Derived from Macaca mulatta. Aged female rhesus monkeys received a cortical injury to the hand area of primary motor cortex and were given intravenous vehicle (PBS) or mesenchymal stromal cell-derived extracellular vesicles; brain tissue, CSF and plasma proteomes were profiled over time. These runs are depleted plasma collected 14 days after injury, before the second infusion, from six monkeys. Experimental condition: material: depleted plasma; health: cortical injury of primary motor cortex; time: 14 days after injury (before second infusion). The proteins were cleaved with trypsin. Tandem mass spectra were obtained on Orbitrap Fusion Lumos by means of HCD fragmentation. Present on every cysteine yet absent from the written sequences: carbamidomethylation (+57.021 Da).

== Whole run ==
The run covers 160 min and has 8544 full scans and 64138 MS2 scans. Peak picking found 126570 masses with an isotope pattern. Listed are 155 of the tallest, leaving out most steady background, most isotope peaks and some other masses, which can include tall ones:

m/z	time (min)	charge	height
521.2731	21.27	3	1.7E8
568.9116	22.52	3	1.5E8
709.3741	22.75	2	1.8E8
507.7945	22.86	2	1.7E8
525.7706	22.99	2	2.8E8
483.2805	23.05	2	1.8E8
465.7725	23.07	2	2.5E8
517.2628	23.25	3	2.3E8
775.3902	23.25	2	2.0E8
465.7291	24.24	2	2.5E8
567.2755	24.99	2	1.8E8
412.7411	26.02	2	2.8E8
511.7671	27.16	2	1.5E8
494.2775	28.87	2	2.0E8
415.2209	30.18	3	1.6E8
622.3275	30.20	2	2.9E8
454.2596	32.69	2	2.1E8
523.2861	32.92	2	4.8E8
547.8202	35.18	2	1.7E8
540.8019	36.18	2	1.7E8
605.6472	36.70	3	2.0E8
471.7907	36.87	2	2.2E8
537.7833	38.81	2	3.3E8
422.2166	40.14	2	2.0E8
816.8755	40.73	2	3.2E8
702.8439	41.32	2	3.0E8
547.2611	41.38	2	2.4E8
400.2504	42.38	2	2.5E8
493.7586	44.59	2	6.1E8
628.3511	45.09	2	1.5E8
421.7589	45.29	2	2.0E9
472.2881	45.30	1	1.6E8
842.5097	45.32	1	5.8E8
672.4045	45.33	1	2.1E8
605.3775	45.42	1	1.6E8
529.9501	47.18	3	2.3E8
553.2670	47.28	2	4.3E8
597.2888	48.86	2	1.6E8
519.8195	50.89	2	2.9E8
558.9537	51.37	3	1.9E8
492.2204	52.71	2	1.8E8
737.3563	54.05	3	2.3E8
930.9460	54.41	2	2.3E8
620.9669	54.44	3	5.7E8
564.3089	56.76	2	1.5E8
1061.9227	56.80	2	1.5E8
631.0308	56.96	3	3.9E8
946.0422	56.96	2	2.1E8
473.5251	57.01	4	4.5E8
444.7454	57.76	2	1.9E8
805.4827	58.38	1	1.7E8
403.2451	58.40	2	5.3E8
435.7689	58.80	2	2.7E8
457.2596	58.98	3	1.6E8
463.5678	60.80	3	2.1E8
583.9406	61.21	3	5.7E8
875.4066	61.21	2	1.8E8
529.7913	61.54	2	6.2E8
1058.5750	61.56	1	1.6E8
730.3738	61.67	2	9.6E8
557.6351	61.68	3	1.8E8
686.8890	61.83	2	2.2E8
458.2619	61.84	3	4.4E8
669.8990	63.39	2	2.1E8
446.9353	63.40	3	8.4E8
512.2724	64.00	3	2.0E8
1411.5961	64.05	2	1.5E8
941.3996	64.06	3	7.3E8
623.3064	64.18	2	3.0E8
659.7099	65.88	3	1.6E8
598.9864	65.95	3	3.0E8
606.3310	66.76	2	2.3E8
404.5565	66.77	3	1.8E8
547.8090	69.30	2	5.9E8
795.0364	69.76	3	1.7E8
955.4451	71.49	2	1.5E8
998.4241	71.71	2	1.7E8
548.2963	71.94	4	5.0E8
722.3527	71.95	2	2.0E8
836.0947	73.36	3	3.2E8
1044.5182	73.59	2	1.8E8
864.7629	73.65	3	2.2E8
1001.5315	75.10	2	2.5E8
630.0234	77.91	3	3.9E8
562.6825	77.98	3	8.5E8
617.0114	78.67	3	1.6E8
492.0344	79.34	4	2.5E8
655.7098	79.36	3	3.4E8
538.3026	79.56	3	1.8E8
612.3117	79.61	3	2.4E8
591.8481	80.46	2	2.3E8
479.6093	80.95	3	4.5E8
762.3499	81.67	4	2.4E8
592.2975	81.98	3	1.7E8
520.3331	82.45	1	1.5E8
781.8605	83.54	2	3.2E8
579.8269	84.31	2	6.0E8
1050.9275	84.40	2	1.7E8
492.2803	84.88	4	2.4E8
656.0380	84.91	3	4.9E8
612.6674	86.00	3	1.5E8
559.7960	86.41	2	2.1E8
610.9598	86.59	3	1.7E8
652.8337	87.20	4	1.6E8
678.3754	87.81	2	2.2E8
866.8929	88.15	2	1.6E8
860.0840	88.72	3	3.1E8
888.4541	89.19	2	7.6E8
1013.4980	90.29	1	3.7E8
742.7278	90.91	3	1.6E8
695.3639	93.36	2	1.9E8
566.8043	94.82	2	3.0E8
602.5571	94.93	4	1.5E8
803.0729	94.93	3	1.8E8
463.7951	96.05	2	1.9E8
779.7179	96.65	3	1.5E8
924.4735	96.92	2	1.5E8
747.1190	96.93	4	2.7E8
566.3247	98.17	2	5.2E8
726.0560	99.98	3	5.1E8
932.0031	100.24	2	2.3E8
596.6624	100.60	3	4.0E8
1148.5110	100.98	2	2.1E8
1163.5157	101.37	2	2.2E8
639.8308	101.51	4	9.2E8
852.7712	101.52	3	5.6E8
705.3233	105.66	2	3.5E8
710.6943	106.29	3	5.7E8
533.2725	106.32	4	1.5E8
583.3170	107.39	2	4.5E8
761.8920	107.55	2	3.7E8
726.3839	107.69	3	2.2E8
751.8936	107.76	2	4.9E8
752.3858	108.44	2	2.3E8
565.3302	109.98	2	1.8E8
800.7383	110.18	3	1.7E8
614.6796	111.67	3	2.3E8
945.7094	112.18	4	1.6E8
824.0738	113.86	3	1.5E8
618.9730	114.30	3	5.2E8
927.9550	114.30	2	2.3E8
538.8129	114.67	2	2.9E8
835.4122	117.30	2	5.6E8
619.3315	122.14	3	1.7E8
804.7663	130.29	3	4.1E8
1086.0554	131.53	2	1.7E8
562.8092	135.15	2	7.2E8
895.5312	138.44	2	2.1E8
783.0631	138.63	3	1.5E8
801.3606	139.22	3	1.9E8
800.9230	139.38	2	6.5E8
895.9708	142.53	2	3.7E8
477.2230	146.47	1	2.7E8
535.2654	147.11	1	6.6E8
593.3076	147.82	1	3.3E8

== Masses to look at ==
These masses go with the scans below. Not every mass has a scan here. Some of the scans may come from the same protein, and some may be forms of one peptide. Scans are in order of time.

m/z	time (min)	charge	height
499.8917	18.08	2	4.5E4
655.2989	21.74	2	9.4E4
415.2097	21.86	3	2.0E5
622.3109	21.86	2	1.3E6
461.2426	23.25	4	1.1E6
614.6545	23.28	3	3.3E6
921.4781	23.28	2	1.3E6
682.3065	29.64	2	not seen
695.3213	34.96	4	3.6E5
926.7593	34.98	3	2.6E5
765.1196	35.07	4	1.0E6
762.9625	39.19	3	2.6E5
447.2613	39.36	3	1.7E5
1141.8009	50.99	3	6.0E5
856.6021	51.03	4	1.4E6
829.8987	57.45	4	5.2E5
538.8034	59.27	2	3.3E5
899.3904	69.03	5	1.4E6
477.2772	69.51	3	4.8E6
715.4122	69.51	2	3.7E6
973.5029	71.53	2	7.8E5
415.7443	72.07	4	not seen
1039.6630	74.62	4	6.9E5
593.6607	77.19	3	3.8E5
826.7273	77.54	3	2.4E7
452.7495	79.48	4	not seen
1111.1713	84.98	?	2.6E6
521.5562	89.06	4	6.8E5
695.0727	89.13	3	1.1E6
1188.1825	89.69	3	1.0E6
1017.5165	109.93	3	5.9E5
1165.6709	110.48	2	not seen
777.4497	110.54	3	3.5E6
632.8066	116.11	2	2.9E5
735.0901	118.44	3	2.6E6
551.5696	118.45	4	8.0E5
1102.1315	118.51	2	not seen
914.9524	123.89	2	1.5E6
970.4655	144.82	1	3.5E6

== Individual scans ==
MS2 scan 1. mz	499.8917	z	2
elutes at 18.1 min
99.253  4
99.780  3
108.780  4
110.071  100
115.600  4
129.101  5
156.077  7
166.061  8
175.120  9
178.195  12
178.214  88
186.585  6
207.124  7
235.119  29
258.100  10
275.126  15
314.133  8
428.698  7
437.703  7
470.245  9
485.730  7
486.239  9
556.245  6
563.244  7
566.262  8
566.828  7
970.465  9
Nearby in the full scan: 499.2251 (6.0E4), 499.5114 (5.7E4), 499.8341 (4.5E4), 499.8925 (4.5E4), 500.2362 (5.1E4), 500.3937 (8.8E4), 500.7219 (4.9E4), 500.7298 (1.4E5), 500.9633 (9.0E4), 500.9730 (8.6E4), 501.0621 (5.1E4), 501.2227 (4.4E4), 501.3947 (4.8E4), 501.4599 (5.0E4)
Peaks accounted for: nothing assigned
Peptide call: not identified

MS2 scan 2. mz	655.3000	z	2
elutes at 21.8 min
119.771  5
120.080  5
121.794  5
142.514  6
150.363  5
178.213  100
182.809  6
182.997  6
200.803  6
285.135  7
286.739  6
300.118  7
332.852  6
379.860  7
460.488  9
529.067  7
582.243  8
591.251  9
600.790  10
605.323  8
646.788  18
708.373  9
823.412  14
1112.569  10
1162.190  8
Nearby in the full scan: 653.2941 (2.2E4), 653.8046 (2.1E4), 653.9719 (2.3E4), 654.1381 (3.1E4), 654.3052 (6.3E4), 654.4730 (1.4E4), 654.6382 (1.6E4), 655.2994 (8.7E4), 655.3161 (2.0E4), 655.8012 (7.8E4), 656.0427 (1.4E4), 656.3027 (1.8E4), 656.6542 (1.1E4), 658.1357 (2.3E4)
Peaks accounted for:
646.788 precursor-NH3^2
823.412 y6
708.373 y5
582.243 b9^2
120.080 imm. F
Peptide call: SDFHDNRYQK, probability 0.80 / another sequence or form, probability 0.20

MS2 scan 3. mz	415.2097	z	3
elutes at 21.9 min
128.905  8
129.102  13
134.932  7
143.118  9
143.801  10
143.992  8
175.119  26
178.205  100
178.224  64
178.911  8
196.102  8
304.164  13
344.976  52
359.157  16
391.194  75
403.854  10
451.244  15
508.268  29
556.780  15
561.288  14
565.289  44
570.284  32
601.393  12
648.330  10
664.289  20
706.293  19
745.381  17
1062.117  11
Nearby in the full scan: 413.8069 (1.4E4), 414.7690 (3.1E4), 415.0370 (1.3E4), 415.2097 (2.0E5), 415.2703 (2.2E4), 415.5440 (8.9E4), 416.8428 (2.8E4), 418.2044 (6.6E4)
Peaks accounted for:
391.194 y3
565.289 y10^2
508.268 y9^2
175.119 y1
745.381 y7
451.244 y8^2
556.780 y10-NH3^2
561.288 y5
304.164 y2
648.330 y6
196.102 y3^2
Peptide call: NNNRPSGISER, probability 0.99

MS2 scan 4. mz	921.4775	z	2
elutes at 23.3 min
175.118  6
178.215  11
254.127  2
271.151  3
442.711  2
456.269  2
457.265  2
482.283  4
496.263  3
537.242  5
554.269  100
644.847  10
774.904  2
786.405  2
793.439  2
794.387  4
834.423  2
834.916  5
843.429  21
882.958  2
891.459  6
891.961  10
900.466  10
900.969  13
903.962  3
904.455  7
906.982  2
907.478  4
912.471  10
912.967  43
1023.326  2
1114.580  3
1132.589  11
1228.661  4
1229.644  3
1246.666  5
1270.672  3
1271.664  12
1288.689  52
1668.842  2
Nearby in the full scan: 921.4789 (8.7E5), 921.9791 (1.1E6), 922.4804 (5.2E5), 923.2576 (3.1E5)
Peaks accounted for:
554.269 b5
1288.689 y11
912.967 precursor-NH3^2
843.429 y15^2
1271.664 y11-NH3
644.847 y11^2
912.471 precursor-H2O^2
175.118 y1
834.916 y15-NH3^2
537.242 b5-NH3
794.387 y7
907.478 y8
271.151 b2
1270.672 y11-H2O
496.263 y4
786.405 y14^2
834.423 b15^2
254.127 b2-NH3
Peptide call: RNPADPQRIPSNPSHR, probability 0.90

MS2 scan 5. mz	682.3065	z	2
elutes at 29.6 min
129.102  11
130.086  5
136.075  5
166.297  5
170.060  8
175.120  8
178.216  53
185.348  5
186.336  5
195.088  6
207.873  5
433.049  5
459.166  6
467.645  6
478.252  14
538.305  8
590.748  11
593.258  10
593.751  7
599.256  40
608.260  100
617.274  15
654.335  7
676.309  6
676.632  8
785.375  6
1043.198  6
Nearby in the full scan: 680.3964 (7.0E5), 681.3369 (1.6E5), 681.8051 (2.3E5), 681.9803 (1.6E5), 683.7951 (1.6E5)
Peaks accounted for: nothing assigned
Peptide call: no reliable match

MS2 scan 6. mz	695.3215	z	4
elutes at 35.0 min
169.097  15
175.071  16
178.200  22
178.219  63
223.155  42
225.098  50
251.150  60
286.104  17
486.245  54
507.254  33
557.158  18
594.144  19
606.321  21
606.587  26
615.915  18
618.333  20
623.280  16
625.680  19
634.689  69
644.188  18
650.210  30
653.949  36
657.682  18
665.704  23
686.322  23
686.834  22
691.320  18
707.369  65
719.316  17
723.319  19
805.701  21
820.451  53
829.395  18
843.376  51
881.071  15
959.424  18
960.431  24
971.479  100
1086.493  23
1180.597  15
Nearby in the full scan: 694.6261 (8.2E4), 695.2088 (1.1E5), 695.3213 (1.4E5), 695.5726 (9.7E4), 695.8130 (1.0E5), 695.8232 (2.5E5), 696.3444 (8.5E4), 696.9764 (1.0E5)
Peaks accounted for:
707.369 y7
251.150 b2
820.451 y8
843.376 y25^3
223.155 a2
507.254 y5
1086.493 b11
606.321 y6
615.915 b18^3
1180.597 y11
881.071 y26^3
Peptide call: HLGGPCQAGAHCSAGHSCILTVSGTSR, probability 0.90

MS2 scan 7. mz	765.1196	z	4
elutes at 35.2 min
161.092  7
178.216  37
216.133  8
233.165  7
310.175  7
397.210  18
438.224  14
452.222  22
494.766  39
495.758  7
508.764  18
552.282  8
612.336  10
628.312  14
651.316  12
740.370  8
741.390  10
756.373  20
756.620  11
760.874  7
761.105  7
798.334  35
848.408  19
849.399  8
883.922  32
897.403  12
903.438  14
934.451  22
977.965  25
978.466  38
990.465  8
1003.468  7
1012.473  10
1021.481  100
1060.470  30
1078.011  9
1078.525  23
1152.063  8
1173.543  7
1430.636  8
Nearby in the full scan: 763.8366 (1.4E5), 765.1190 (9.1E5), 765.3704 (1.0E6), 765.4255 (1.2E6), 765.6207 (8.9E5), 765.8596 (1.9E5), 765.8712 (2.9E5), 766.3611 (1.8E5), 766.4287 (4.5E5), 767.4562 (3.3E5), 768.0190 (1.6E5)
Peaks accounted for: nothing assigned
Peptide call: none found

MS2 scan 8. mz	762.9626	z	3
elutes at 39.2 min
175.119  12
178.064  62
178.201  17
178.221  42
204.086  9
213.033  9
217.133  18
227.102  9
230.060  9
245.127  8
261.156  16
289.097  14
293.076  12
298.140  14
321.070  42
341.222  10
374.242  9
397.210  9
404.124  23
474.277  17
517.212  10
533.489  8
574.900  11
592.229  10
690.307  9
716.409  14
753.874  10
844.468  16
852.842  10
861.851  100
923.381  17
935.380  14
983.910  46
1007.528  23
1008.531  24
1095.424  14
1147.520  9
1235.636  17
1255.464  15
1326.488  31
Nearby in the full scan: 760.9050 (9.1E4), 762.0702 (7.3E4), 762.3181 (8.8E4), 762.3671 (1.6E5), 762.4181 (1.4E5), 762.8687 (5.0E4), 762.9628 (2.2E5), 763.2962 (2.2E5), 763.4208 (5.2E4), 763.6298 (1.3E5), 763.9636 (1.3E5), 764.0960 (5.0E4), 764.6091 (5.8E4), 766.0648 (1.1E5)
Peaks accounted for:
861.851 y15^2
983.910 y17^2
321.070 b2
1326.488 y11
217.133 internal PF-CO
923.381 y7
1255.464 y10
935.380 y16^2
298.140 internal PEA
1095.424 y9
175.119 y1
293.076 a2
852.842 y15-H2O^2
592.229 y4
227.102 internal PE
397.210 internal PEAV
245.127 internal PF
Peptide call: CCPFPEAVACGDGHHCCPR, probability 0.99
Likely interfering peptide: CQDLYQLEGNKR (2+, m/z 762.37): b2 289.097, b3 404.124, y4 474.277, b4 517.212, y6 716.409, y7 844.468, y8 1007.528, y10 1235.636

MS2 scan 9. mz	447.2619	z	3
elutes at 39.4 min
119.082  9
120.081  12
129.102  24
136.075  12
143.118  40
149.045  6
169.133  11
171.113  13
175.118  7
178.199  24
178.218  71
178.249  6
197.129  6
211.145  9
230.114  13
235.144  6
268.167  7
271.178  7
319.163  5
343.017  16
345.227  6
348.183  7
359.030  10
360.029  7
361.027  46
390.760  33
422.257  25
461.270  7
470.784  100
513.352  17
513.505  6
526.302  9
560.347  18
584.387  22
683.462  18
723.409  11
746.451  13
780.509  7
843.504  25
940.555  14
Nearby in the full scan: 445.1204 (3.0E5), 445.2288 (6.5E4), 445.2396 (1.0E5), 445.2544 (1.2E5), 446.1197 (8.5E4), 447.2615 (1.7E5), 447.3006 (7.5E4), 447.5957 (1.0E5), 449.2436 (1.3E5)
Peaks accounted for:
470.784 y9^2
143.118 a2
843.504 y8
422.257 y8^2
560.347 y5
940.555 y9
746.451 y7
171.113 b2
526.302 y10-NH3^2
271.178 y2-NH3
175.118 y1
345.227 y3
Peptide call: GLTQPPSVSKGLR, probability 0.99

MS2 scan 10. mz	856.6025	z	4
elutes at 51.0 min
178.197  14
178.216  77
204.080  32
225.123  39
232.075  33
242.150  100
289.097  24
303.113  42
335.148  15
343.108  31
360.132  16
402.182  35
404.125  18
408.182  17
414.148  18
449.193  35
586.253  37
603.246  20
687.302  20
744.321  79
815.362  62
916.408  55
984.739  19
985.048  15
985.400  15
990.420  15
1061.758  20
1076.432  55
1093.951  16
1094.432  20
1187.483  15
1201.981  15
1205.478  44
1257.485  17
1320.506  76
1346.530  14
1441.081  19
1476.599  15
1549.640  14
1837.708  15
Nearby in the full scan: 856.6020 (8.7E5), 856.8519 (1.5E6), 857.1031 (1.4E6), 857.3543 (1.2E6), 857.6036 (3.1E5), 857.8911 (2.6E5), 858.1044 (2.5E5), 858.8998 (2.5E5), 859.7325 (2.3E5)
Peaks accounted for:
242.150 b2
744.321 y6
1320.506 y11
815.362 y7
1076.432 y9
916.408 y8
1205.478 y10
303.113 internal CAA
225.123 b2-NH3
586.253 y4
402.182 b3
449.193 y3
232.075 internal CA
204.080 internal CA-CO
289.097 internal QC
603.246 y10^2
687.302 y5
404.125 internal CQD
408.182 y7^2
1257.485 y21-NH3^2
360.132 internal QCA
1093.951 y18^2
1187.483 y10-H2O
335.148 y2
1201.981 y20^2
Peptide call: IQCAAGYEQSEHNVCQDIDECTAGTHNCR, probability 0.99

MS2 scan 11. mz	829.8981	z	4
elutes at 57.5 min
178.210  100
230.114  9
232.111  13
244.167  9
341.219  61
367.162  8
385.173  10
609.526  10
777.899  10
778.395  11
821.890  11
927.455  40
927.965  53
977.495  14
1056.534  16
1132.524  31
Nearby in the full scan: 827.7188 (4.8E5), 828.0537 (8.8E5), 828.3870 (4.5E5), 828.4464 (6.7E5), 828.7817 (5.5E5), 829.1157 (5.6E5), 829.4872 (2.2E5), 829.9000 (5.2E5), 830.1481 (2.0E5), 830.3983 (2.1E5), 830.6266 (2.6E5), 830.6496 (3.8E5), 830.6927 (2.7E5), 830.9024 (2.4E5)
Peaks accounted for:
341.219 y3
927.965 y17^2 13C
927.455 y17^2
1056.534 y9
778.395 y14^2 13C
777.899 y14^2
385.173 b4-NH3
230.114 b2
244.167 y2
Peptide call: QTATLTCTGNSNNVGNQGAAWLQQHQGHPPK with an M+1 precursor, probability 0.55 / another sequence or form, probability 0.45

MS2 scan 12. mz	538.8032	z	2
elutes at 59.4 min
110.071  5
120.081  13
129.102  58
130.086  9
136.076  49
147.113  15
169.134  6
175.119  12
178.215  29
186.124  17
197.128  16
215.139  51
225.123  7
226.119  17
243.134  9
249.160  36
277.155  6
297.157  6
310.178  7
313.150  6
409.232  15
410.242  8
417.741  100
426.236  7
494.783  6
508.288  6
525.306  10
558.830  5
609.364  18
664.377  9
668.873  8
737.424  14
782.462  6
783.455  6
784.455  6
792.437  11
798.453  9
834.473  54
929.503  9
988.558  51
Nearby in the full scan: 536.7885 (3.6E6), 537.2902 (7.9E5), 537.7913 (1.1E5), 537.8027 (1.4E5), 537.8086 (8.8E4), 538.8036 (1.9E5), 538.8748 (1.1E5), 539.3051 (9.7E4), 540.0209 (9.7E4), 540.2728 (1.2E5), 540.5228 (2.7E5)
Peaks accounted for:
417.741 y7^2
129.102 y1-H2O
834.473 y7
215.139 a2
136.076 imm. Y
609.364 y5
226.119 internal PQ
409.232 y7-NH3^2
147.113 y1
737.424 y6
525.306 internal PQSIV
130.086 y1-NH3
243.134 b2
426.236 internal LPQS
225.123 b2-H2O
310.178 y2
313.150 internal PQS
Peptide call: ELPQSIVYK, probability 0.90

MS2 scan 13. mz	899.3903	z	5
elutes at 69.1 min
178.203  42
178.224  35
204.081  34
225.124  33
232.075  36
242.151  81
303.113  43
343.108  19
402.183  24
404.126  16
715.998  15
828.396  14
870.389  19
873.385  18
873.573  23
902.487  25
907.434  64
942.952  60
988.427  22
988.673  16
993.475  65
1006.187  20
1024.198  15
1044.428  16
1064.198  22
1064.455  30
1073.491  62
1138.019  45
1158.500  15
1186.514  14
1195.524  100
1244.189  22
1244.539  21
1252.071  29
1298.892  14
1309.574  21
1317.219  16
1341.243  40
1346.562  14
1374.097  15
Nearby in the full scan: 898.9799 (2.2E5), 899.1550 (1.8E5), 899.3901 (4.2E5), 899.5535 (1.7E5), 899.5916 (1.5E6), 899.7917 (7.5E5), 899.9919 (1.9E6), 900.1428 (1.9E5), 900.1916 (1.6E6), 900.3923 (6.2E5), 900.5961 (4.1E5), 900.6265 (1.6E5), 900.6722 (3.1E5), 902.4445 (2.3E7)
Relative to scan 10, this peptide measures about 1069.53 Da heavier. Shared peaks include scan 10's b2 and b3. Moved by the same mass, divided by the ion's charge: that scan's y7^2 to 942.952 (y16^2 here), y10^2 to 1138.019 (y19^2 here).
Peaks accounted for:
1195.524 y20^2
242.151 b2
993.475 y17^2
907.434 y15^2
1073.491 y18^2
942.952 y16^2
1138.019 y19^2
303.113 internal CAA
232.075 internal CA
204.081 internal CA-CO
225.124 b2-NH3
1252.071 y21^2
902.487 y7
402.183 b3
1309.574 y22^2
873.385 y22^3
1317.219 y33^3
404.126 internal CQD
715.998 y18^3
828.396 y13^2
1186.514 y20-H2O^2
Peptide call: IQCAAGYEQSEHNVCQDIDECTAGTHNCRADQVCINLR, probability 0.90

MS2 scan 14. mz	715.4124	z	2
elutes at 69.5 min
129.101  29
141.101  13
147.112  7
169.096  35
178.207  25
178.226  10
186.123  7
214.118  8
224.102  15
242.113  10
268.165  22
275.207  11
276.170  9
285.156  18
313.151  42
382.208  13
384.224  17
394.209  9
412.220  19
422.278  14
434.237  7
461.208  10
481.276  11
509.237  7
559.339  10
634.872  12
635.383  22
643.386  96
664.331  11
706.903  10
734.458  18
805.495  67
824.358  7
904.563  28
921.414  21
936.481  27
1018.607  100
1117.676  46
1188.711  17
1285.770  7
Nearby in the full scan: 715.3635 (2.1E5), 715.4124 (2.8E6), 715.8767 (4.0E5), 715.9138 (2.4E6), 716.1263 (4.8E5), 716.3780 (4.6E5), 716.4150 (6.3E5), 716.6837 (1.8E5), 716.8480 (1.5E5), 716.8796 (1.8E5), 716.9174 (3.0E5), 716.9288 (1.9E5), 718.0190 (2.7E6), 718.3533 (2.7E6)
Peaks accounted for:
1018.607 y9
643.386 y12^2
805.495 y7
1117.676 y10
313.151 b4
169.096 internal PA
129.101 y1-H2O
904.563 y8
268.165 internal PAV
635.383 y5
412.220 b5
734.458 y6
285.156 a4
1188.711 y11
384.224 a5
224.102 b3-H2O
422.278 y3
382.208 internal PAVN
141.101 internal PA-CO
634.872 y12-NH3^2
481.276 internal PAVNV
275.207 y2
559.339 y10^2
706.903 precursor-NH3^2
242.113 b3
276.170 internal FK
394.209 b5-H2O
214.118 a3
1285.770 y12
509.237 b6-NH3
147.112 y1
Peptide call: GSPAVNVAVNVFKK, probability 0.99
Likely interfering peptide: LKNKLNYDPTIRPICLPCTEGTTR (4+, m/z 715.88): y4 434.237, y6 664.331, y7 824.358, y8 921.414

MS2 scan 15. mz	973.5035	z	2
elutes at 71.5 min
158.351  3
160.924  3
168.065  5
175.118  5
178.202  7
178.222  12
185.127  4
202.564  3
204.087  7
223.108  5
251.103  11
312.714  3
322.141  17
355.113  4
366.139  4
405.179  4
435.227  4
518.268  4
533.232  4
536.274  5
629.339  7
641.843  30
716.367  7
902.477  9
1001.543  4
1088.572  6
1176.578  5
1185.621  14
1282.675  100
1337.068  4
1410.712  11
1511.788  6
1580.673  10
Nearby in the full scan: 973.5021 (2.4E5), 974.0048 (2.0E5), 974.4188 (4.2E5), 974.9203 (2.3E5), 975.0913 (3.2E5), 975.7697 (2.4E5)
Peaks accounted for:
1282.675 y13
641.843 y13^2
322.141 b3
1185.621 y12
251.103 b2
902.477 y9
716.367 y7
629.339 y6
1088.572 y11
1511.788 y15
223.108 a2
175.118 y1
536.274 b5
1001.543 y10
518.268 b5-H2O
435.227 b4
185.127 internal AL
Peptide call: SYALTQPPSVSVSPGQTAR, probability 0.75 / another sequence or form, probability 0.25

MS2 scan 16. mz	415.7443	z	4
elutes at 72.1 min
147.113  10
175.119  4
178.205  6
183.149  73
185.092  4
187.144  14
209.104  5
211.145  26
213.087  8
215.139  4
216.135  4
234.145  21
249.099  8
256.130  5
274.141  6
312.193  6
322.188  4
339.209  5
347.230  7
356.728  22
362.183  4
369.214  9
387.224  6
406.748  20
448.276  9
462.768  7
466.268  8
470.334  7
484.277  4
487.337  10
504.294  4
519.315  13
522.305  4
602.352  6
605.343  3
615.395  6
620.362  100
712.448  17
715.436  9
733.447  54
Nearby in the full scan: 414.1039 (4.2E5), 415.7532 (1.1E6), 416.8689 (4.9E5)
Peaks accounted for:
356.728 y6^2
712.448 y6
187.144 a2
519.315 y9^2
487.337 y4
462.768 y8^2
615.395 y5
175.119 y1
215.139 b2
605.343 b6-H2O
Peptide call: TLAHLSLPDPQALKR, probability 0.99

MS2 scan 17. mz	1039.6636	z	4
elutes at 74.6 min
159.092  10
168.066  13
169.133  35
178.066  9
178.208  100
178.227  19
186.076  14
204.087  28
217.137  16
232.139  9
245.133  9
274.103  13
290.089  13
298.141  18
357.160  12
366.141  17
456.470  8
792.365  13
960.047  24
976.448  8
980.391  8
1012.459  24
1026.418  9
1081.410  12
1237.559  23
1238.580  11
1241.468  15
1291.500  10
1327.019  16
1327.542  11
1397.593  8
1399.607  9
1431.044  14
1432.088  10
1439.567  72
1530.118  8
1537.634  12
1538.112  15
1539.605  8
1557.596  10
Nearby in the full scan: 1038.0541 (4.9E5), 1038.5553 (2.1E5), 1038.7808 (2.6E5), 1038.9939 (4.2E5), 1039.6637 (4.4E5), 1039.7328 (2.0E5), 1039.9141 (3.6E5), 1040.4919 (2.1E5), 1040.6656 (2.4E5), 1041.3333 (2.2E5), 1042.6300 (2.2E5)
Peaks accounted for:
1439.567 y24^2
1012.459 y9
960.047 y24^3
1237.559 y11
298.141 internal PEA
217.137 a2
1241.468 y20^2
1431.044 y24-NH3^2
274.103 internal SGE
792.365 y7
357.160 internal CPV
1537.634 y26^2
1081.410 b9
1557.596 y13
159.092 imm. W
232.139 y2
245.133 b2
1397.593 y12
1539.605 y13-H2O
980.391 y16^2
Peptide call: LMSGEWGCCPVPEAVCCSDHQHCCPQGYTCVAEGR with an M+1 precursor, probability 0.90

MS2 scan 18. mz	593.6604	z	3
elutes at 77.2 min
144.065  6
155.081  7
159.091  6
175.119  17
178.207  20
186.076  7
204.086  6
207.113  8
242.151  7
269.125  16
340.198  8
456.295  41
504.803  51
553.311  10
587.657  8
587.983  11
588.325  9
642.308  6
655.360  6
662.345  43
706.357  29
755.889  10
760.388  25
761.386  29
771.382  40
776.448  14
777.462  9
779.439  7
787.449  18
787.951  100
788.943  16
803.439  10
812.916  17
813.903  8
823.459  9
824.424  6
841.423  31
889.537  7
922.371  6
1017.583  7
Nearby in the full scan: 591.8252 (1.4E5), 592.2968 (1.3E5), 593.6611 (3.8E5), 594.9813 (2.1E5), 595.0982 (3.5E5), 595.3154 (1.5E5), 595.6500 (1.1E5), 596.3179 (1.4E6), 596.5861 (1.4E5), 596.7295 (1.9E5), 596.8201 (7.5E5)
Peaks accounted for:
504.803 y9^2
662.345 b11^2
456.295 y4
771.382 b6
175.119 y1
587.983 precursor-NH3^3
553.311 y5-H2O
587.657 precursor-H2O^3
655.360 y11^2
159.091 imm. W
Peptide call: EALRWDAPLRDPALR, probability 0.90

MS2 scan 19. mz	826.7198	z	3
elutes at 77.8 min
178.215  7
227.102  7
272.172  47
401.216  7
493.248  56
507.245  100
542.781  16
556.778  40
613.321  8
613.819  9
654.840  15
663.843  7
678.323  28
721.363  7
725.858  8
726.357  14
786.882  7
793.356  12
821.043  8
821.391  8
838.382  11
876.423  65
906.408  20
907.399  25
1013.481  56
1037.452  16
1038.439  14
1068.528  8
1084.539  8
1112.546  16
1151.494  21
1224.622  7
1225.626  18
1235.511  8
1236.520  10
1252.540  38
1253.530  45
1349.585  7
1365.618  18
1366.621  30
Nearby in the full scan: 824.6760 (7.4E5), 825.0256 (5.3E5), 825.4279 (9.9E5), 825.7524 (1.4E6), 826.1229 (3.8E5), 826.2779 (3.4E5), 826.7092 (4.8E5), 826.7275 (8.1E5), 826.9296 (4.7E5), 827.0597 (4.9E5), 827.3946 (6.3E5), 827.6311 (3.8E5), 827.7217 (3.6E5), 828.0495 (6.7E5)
Peaks accounted for:
507.245 b8^2
876.423 b7
1013.481 b8
272.172 y2
1253.530 y10
556.778 b9^2
1366.621 y11
678.323 y5
906.408 y7
1225.626 b10
1112.546 b9
1037.452 y8
654.840 b11-H2O^2
793.356 y13-NH3^2
1236.520 y10-H2O 13C
613.819 b10^2 13C
613.321 b10^2
1235.511 y10-H2O
821.043 precursor-NH3^3
786.882 b13^2
663.843 b11^2
401.216 y3
721.363 b12^2
1349.585 y11-NH3
227.102 internal EP
Peptide call: DQTIRFDHVITN[Deamidated]MNNNYEPR, probability 0.85 / DQTIRFDHVITNMNN[Deamidated]NYEPR, probability 0.05
The doubt is over which residue is modified.

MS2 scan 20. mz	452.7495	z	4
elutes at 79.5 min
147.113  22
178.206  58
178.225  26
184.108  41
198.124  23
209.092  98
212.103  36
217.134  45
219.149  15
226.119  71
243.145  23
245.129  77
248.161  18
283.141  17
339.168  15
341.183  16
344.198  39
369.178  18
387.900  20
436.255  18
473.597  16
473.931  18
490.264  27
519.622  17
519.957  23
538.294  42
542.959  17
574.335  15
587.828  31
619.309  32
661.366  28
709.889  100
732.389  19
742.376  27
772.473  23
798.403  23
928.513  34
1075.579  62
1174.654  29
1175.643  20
Peaks accounted for:
245.129 y4-NH3^2
1075.579 b9
538.294 b9^2
928.513 b8
587.828 b10^2
1174.654 b10
798.403 b7-NH3
147.113 y1
Peptide call: EEVLTSRLFVQCKAK, probability 0.85 / another sequence or form, probability 0.15

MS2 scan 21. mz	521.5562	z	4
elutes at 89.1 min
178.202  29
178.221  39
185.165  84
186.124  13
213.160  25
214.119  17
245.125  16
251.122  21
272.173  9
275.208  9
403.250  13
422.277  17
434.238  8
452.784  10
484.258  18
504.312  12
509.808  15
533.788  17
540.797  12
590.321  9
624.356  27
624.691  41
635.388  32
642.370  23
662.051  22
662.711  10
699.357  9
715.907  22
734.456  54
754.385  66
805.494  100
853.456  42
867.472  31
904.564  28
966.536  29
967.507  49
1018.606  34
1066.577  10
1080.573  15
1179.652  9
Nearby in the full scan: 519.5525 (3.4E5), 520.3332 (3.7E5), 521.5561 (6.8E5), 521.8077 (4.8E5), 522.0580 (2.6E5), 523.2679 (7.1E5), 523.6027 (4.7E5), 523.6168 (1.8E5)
Compared with scan 14, this peptide measures about 653.39 Da heavier. Recurring here: scan 14's y2, y3, y5, y6, y7, y8 and y9. Shifted by that mass: that scan's b4 to 966.536 (b10 here).
Peaks accounted for:
805.494 y7
185.165 a2
734.456 y6
624.691 y18^3 13C
1018.606 y9
635.388 y5
966.536 b10
904.564 y8
624.356 y18^3
213.160 b2
662.051 y19^3
715.907 b15-H2O^2
422.277 y3
214.119 internal VN
509.808 y9^2
186.124 internal VN-CO
403.250 y7^2
452.784 y8^2
1179.652 b12
275.208 y2
Peptide call: VLDAVRGSPAVNVAVNVFKK, probability 0.99

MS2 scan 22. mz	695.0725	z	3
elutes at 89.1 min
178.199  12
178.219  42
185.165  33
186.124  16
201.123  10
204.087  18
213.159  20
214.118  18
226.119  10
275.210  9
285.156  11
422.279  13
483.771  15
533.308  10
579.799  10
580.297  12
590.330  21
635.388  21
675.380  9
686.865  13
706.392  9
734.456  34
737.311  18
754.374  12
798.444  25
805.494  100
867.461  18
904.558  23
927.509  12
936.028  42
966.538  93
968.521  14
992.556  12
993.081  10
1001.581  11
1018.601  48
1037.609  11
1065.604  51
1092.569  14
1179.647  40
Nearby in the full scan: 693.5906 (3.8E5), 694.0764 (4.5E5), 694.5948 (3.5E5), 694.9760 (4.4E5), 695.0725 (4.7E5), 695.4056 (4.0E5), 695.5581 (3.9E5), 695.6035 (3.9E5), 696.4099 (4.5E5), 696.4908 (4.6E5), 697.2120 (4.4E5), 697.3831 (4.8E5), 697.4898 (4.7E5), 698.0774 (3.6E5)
Same neutral mass as scan 21, at another charge and at about the same time. The peaks in common include that scan's b12, y2, y3, y5, y6, y7, y8 and y9.
Peaks accounted for:
805.494 y7
966.538 b10
1065.604 b11
1018.601 y9
936.028 y18^2
1179.647 b12
734.456 y6
185.165 a2
798.444 b8
904.558 y8
590.330 b12^2
635.388 y5
213.159 b2
214.118 internal VN
186.124 internal VN-CO
483.771 b10^2
422.279 y3
927.509 y18-NH3^2
1037.609 a11
285.156 internal AVN
1001.581 y9-NH3
533.308 b11^2
275.210 y2
675.380 b14^2
Peptide call: VLDAVRGSPAVNVAVNVFKK, probability 0.99

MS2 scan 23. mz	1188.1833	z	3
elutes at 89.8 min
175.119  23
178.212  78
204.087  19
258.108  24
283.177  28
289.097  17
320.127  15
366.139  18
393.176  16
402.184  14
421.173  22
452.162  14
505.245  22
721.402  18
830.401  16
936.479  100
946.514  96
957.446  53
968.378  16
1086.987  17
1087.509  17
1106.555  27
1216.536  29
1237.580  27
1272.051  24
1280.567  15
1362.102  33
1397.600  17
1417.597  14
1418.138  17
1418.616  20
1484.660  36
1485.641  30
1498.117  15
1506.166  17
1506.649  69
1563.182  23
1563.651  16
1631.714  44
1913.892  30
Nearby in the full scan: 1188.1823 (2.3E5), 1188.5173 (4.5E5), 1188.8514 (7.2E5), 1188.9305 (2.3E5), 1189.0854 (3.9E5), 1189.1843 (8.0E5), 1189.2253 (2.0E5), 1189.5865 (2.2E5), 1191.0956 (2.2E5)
Peaks accounted for:
946.514 y8
1631.714 y13
1484.660 y12
1362.102 y22^2
1216.536 y20^2
1237.580 y10
1106.555 y9
258.108 b3-H2O
1272.051 y21-NH3^2
175.119 y1
421.173 b4-H2O
721.402 y6
1397.600 y11
289.097 internal CQ
1086.987 y18^2
1280.567 y21^2
402.184 internal LCQ
452.162 internal CQY
Peptide call: TSSYLCQYQCVNEP[Oxidation]GKFSCMCPQGYQVVR, probability 0.90

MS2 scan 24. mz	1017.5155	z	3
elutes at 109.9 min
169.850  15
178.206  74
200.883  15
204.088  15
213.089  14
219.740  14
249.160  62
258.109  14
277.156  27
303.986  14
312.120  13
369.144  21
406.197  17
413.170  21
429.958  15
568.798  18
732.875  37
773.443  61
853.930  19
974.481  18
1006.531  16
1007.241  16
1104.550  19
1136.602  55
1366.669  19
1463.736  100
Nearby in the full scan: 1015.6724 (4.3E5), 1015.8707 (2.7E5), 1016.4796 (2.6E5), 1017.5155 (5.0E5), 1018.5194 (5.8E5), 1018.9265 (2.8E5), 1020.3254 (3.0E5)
Peaks accounted for:
1463.736 y13
249.160 a2
773.443 y7
1136.602 y10
277.156 b2
1104.550 b9
1366.669 y12
568.798 y10^2
406.197 b3
258.109 internal EQ
Peptide call: YLEEQLTNLIQNQPETPEHPEVTSLK, probability 0.90

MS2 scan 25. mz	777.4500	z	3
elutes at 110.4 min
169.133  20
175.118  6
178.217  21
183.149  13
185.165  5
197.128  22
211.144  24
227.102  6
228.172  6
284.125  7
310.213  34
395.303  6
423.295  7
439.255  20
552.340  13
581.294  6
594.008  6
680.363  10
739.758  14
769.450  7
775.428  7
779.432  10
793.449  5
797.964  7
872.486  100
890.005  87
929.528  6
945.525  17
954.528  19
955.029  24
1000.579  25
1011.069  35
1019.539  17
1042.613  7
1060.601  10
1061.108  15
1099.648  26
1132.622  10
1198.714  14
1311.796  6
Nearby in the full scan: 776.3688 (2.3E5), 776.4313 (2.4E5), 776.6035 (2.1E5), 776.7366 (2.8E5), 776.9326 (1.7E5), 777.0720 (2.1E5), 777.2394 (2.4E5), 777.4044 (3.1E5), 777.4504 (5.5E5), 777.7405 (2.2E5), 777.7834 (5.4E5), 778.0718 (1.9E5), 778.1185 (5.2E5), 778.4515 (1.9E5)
Peaks accounted for:
872.486 y8
890.005 y17^2
1011.069 y19^2
310.213 b3
1099.648 y10
1000.579 y9
955.029 y18^2 13C
211.144 b2
197.128 internal PV
439.255 internal PVIE
169.133 internal PV-CO
954.528 y18^2
1019.539 b10
945.525 y18-H2O^2
1061.108 y20^2 13C
739.758 y21^3
1198.714 y11
183.149 a2
552.340 b5
1132.622 b11
1060.601 y20^2
775.428 y7
284.125 internal GPE
423.295 b4
797.964 y15^2
769.450 y14^2
581.294 internal PSGPEL
175.118 y1
395.303 a4
1311.796 y12
228.172 internal VK
227.102 internal EP
793.449 b8
Peptide call: IPVIEPSGPELVVKPGETVTLR, probability 0.99

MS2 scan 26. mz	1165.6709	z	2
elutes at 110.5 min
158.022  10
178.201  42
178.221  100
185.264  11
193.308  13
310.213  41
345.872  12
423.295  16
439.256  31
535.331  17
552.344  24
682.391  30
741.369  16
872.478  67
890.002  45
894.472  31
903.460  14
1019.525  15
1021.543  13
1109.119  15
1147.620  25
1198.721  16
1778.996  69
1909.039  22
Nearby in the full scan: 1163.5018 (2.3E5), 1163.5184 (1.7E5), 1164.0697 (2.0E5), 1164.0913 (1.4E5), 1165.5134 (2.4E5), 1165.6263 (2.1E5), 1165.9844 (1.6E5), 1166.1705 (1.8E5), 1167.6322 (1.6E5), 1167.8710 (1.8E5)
Same neutral mass as scan 25, at another charge and at about the same time. The peaks in common include that scan's b3, b4, b5, b10, y8, y11 and y17^2.
Peaks accounted for:
1778.996 y17
872.478 y8
890.002 y17^2
310.213 b3
439.256 internal PVIE
552.344 b5
1198.721 y11
423.295 b4
1109.119 y21^2
1019.525 b10
Peptide call: IPVIEPSGPELVVKPGETVTLR, probability 0.90

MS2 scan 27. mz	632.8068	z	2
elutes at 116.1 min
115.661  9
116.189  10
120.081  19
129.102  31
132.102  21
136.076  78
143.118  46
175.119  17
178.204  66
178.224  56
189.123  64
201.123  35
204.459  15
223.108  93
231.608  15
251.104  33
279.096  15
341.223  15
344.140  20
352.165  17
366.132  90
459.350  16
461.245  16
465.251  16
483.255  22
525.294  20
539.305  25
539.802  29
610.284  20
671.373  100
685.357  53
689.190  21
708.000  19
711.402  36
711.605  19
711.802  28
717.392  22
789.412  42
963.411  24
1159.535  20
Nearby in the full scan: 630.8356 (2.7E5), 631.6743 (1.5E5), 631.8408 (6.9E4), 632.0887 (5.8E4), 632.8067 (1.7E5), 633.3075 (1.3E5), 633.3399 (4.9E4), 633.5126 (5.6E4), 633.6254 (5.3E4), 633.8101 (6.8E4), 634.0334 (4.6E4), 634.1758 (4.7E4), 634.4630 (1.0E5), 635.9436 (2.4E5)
Peaks accounted for:
671.373 y8
223.108 a2
366.132 b3
136.076 imm. Y
189.123 y2
251.104 b2
963.411 b10
483.255 internal PGAGSL
132.102 y1
Peptide call: SYDLDPGAGSLGI, probability 0.99

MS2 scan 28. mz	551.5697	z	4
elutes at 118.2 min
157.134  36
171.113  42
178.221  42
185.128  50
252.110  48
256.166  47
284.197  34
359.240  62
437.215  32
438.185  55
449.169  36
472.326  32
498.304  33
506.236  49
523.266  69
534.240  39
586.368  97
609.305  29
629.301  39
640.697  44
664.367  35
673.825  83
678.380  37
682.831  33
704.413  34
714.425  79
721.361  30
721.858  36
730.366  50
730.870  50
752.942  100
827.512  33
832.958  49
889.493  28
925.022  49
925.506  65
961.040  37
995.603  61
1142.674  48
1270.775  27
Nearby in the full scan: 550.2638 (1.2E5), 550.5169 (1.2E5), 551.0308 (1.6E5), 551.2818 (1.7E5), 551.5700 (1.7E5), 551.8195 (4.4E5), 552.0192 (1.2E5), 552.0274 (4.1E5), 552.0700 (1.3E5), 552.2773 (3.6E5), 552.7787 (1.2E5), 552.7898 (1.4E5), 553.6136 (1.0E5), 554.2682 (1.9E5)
Peaks accounted for:
752.942 y13^2
586.368 y5
714.425 y6
359.240 y3
995.603 y9
185.128 internal IA
925.022 y16^2
832.958 y14^2
1142.674 y10
256.166 internal IAA
640.697 y17^3
171.113 b2
678.380 y18^3
157.134 internal IA-CO
284.197 b3
704.413 y12^2
827.512 y7
498.304 y9^2
472.326 y4
889.493 y15^2
1270.775 y11
Peptide call: GLIAALCPHKFPALQNLALR, probability 0.99

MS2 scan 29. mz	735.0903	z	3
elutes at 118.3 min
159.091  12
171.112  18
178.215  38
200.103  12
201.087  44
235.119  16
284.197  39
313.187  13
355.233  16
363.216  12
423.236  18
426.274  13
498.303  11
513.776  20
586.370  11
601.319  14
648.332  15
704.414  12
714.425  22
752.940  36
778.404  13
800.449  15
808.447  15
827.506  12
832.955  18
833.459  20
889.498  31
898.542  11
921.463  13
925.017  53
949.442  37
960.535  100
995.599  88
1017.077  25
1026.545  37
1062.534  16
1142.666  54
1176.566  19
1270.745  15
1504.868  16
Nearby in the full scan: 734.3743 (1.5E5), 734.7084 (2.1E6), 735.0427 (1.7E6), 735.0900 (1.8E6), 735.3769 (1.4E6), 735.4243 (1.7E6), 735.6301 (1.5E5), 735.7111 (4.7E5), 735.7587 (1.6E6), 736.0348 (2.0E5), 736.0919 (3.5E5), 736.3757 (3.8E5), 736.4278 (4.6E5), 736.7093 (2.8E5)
The same neutral mass as scan 28, at another charge and at about the same time. The peaks in common include that scan's y9, y9^2, y10, y12^2, y13^2, y14^2, y15^2 and y16^2.
Peaks accounted for:
960.535 y17^2
995.599 y9
1142.666 y10
925.017 y16^2
284.197 b3
752.940 y13^2
889.498 y15^2
1017.077 y18^2
714.425 y6
833.459 y14^2 13C
832.955 y14^2
171.112 b2
235.119 internal PH
355.233 b4
1504.868 y13
800.449 b15-H2O^2
313.187 internal ALQ
426.274 b5
363.216 internal PHK
704.414 y12^2
827.506 y7
498.303 y9^2
586.370 y5
898.542 y8
Peptide call: GLIAALCPHKFPALQNLALR, probability 0.99

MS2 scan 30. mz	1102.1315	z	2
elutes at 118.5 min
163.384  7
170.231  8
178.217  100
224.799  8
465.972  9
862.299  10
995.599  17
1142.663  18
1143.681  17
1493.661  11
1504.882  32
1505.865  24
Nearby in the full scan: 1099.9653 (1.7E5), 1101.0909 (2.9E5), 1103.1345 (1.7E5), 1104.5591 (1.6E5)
Same neutral mass as scan 29, at another charge and at about the same time. Shared peaks include scan 29's y9, y10 and y13.
Peaks accounted for:
1504.882 y13
1142.663 y10
995.599 y9
Peptide call: GLIAALCPHKFPALQNLALR, probability 0.60 / another sequence or form, probability 0.40

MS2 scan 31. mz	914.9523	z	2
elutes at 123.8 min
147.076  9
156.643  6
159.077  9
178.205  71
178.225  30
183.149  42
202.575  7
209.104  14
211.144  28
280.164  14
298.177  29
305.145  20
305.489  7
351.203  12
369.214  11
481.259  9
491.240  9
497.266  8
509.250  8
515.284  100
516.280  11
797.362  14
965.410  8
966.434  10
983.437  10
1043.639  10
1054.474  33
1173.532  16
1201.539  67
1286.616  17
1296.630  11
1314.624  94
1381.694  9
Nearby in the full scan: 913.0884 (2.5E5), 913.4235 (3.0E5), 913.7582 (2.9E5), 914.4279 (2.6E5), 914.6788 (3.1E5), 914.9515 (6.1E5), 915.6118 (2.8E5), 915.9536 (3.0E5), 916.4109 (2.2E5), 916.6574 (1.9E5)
Peaks accounted for:
515.284 y6
1314.624 b13
1201.539 b12
183.149 internal IP-CO
1054.474 b11
298.177 internal PIS
211.144 internal IP
305.145 y4
209.104 b2
797.362 b9
280.164 internal PIS-H2O
369.214 internal PISA
1296.630 b13-H2O
983.437 b10
159.077 internal SA
491.240 b5-H2O
147.076 y2
497.266 y6-H2O
509.250 b5
Peptide call: AHNSVGSGSWAFIPISAGA, probability 0.99

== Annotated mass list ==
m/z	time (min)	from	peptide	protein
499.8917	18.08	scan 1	not assigned	-
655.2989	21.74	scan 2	SDFHDNRYQK (uncertain)	Macrophage colony-stimulating factor 1 receptor (G7MVL9), if the peptide is right
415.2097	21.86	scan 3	NNNRPSGISER	IGLV10-114
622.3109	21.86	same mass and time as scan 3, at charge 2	NNNRPSGISER	IGLV10-114
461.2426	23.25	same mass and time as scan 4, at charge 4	RNPADPQRIPSNPSHR	EGF-containing fibulin-like extracellular matrix protein 1 (A0A8J8Y7K4)
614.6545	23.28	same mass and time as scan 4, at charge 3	RNPADPQRIPSNPSHR	EGF-containing fibulin-like extracellular matrix protein 1 (A0A8J8Y7K4)
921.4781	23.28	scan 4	RNPADPQRIPSNPSHR	EGF-containing fibulin-like extracellular matrix protein 1 (A0A8J8Y7K4)
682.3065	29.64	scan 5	not assigned	-
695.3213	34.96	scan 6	HLGGPCQAGAHCSAGHSCILTVSGTSR	GRN
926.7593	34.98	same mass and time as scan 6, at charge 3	HLGGPCQAGAHCSAGHSCILTVSGTSR	GRN
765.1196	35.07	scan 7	not assigned	-
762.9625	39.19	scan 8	CCPFPEAVACGDGHHCCPR	GRN
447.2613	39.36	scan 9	GLTQPPSVSKGLR	IGLV10-114
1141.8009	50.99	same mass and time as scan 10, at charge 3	IQCAAGYEQSEHNVCQDIDECTAGTHNCR	EGF-containing fibulin-like extracellular matrix protein 1 (A0A8J8Y7K4)
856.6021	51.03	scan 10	IQCAAGYEQSEHNVCQDIDECTAGTHNCR	EGF-containing fibulin-like extracellular matrix protein 1 (A0A8J8Y7K4)
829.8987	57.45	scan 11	QTATLTCTGNSNNVGNQGAAWLQQHQGHPPK with an M+1 precursor (uncertain)	IGLV10-114, if the peptide is right
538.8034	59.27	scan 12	ELPQSIVYK	EGF-containing fibulin-like extracellular matrix protein 1 (A0A8J8Y7K4)
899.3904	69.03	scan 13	IQCAAGYEQSEHNVCQDIDECTAGTHNCRADQVCINLR	EGF-containing fibulin-like extracellular matrix protein 1 (A0A8J8Y7K4)
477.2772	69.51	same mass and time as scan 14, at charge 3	GSPAVNVAVNVFKK	TTR
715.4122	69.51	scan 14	GSPAVNVAVNVFKK	TTR
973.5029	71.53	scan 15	SYALTQPPSVSVSPGQTAR (uncertain)	-
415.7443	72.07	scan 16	TLAHLSLPDPQALKR	GRN
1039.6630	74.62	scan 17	LMSGEWGCCPVPEAVCCSDHQHCCPQGYTCVAEGR with an M+1 precursor	GRN
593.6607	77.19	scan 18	EALRWDAPLRDPALR	GRN
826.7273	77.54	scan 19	DQTIRFDHVITN[Deamidated]MNNNYEPR (site uncertain)	C1QB
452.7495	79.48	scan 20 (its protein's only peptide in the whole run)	EEVLTSRLFVQCKAK	NFATC2IP (rests on one peptide)
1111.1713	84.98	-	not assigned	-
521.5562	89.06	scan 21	VLDAVRGSPAVNVAVNVFKK	TTR
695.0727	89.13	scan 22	VLDAVRGSPAVNVAVNVFKK	TTR
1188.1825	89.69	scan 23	TSSYLCQYQCVNEP[Oxidation]GKFSCMCPQGYQVVR	EGF-containing fibulin-like extracellular matrix protein 1 (A0A8J8Y7K4)
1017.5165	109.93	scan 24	YLEEQLTNLIQNQPETPEHPEVTSLK	ANGPTL3
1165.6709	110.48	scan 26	IPVIEPSGPELVVKPGETVTLR	Macrophage colony-stimulating factor 1 receptor (G7MVL9)
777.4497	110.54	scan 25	IPVIEPSGPELVVKPGETVTLR	Macrophage colony-stimulating factor 1 receptor (G7MVL9)
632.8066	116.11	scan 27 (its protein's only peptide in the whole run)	SYDLDPGAGSLGI	Apolipoprotein F (A0A8J8YD62) (rests on one peptide)
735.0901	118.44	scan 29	GLIAALCPHKFPALQNLALR	Monocyte differentiation antigen CD14 (G7MUY7)
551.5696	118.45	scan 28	GLIAALCPHKFPALQNLALR	Monocyte differentiation antigen CD14 (G7MUY7)
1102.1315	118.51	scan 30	GLIAALCPHKFPALQNLALR (uncertain)	Monocyte differentiation antigen CD14 (G7MUY7), if the peptide is right
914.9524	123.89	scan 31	AHNSVGSGSWAFIPISAGA	Macrophage colony-stimulating factor 1 receptor (G7MVL9)
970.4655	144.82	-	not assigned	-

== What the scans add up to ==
- Scans 3 and 9: 2 peptides of IGLV10-114*01 (IGLV10-114, A0AA48SFK3). These scans cover residues 22-34 and 71-81 of its 117 residues. Scan 11 may belong here too.
- Scans 4, 10, 12, 13 and 23: 5 peptides of EGF-containing fibulin-like extracellular matrix protein 1 (EGK_05341, A0A8J8Y7K4). These scans cover residues 141-194, 300-328 and 388-396 of its 493 residues.
- Scans 6, 8, 16, 17 and 18: 5 peptides of Progranulin (GRN, F7HAN1). These scans cover residues 56-101, 348-362, 381-415 and 576-590 of its 593 residues.
- Scans 14, 21 and 22: 2 peptides of Transthyretin (TTR, A0A5F8AU90). These scans cover residues 38-57 of its 149 residues.
- Scans 25, 26 and 31: 2 peptides of Macrophage colony-stimulating factor 1 receptor (EGK_17019, G7MVL9). These scans cover residues 99-120 and 661-679 of its 1150 residues. Scan 2 may belong here too.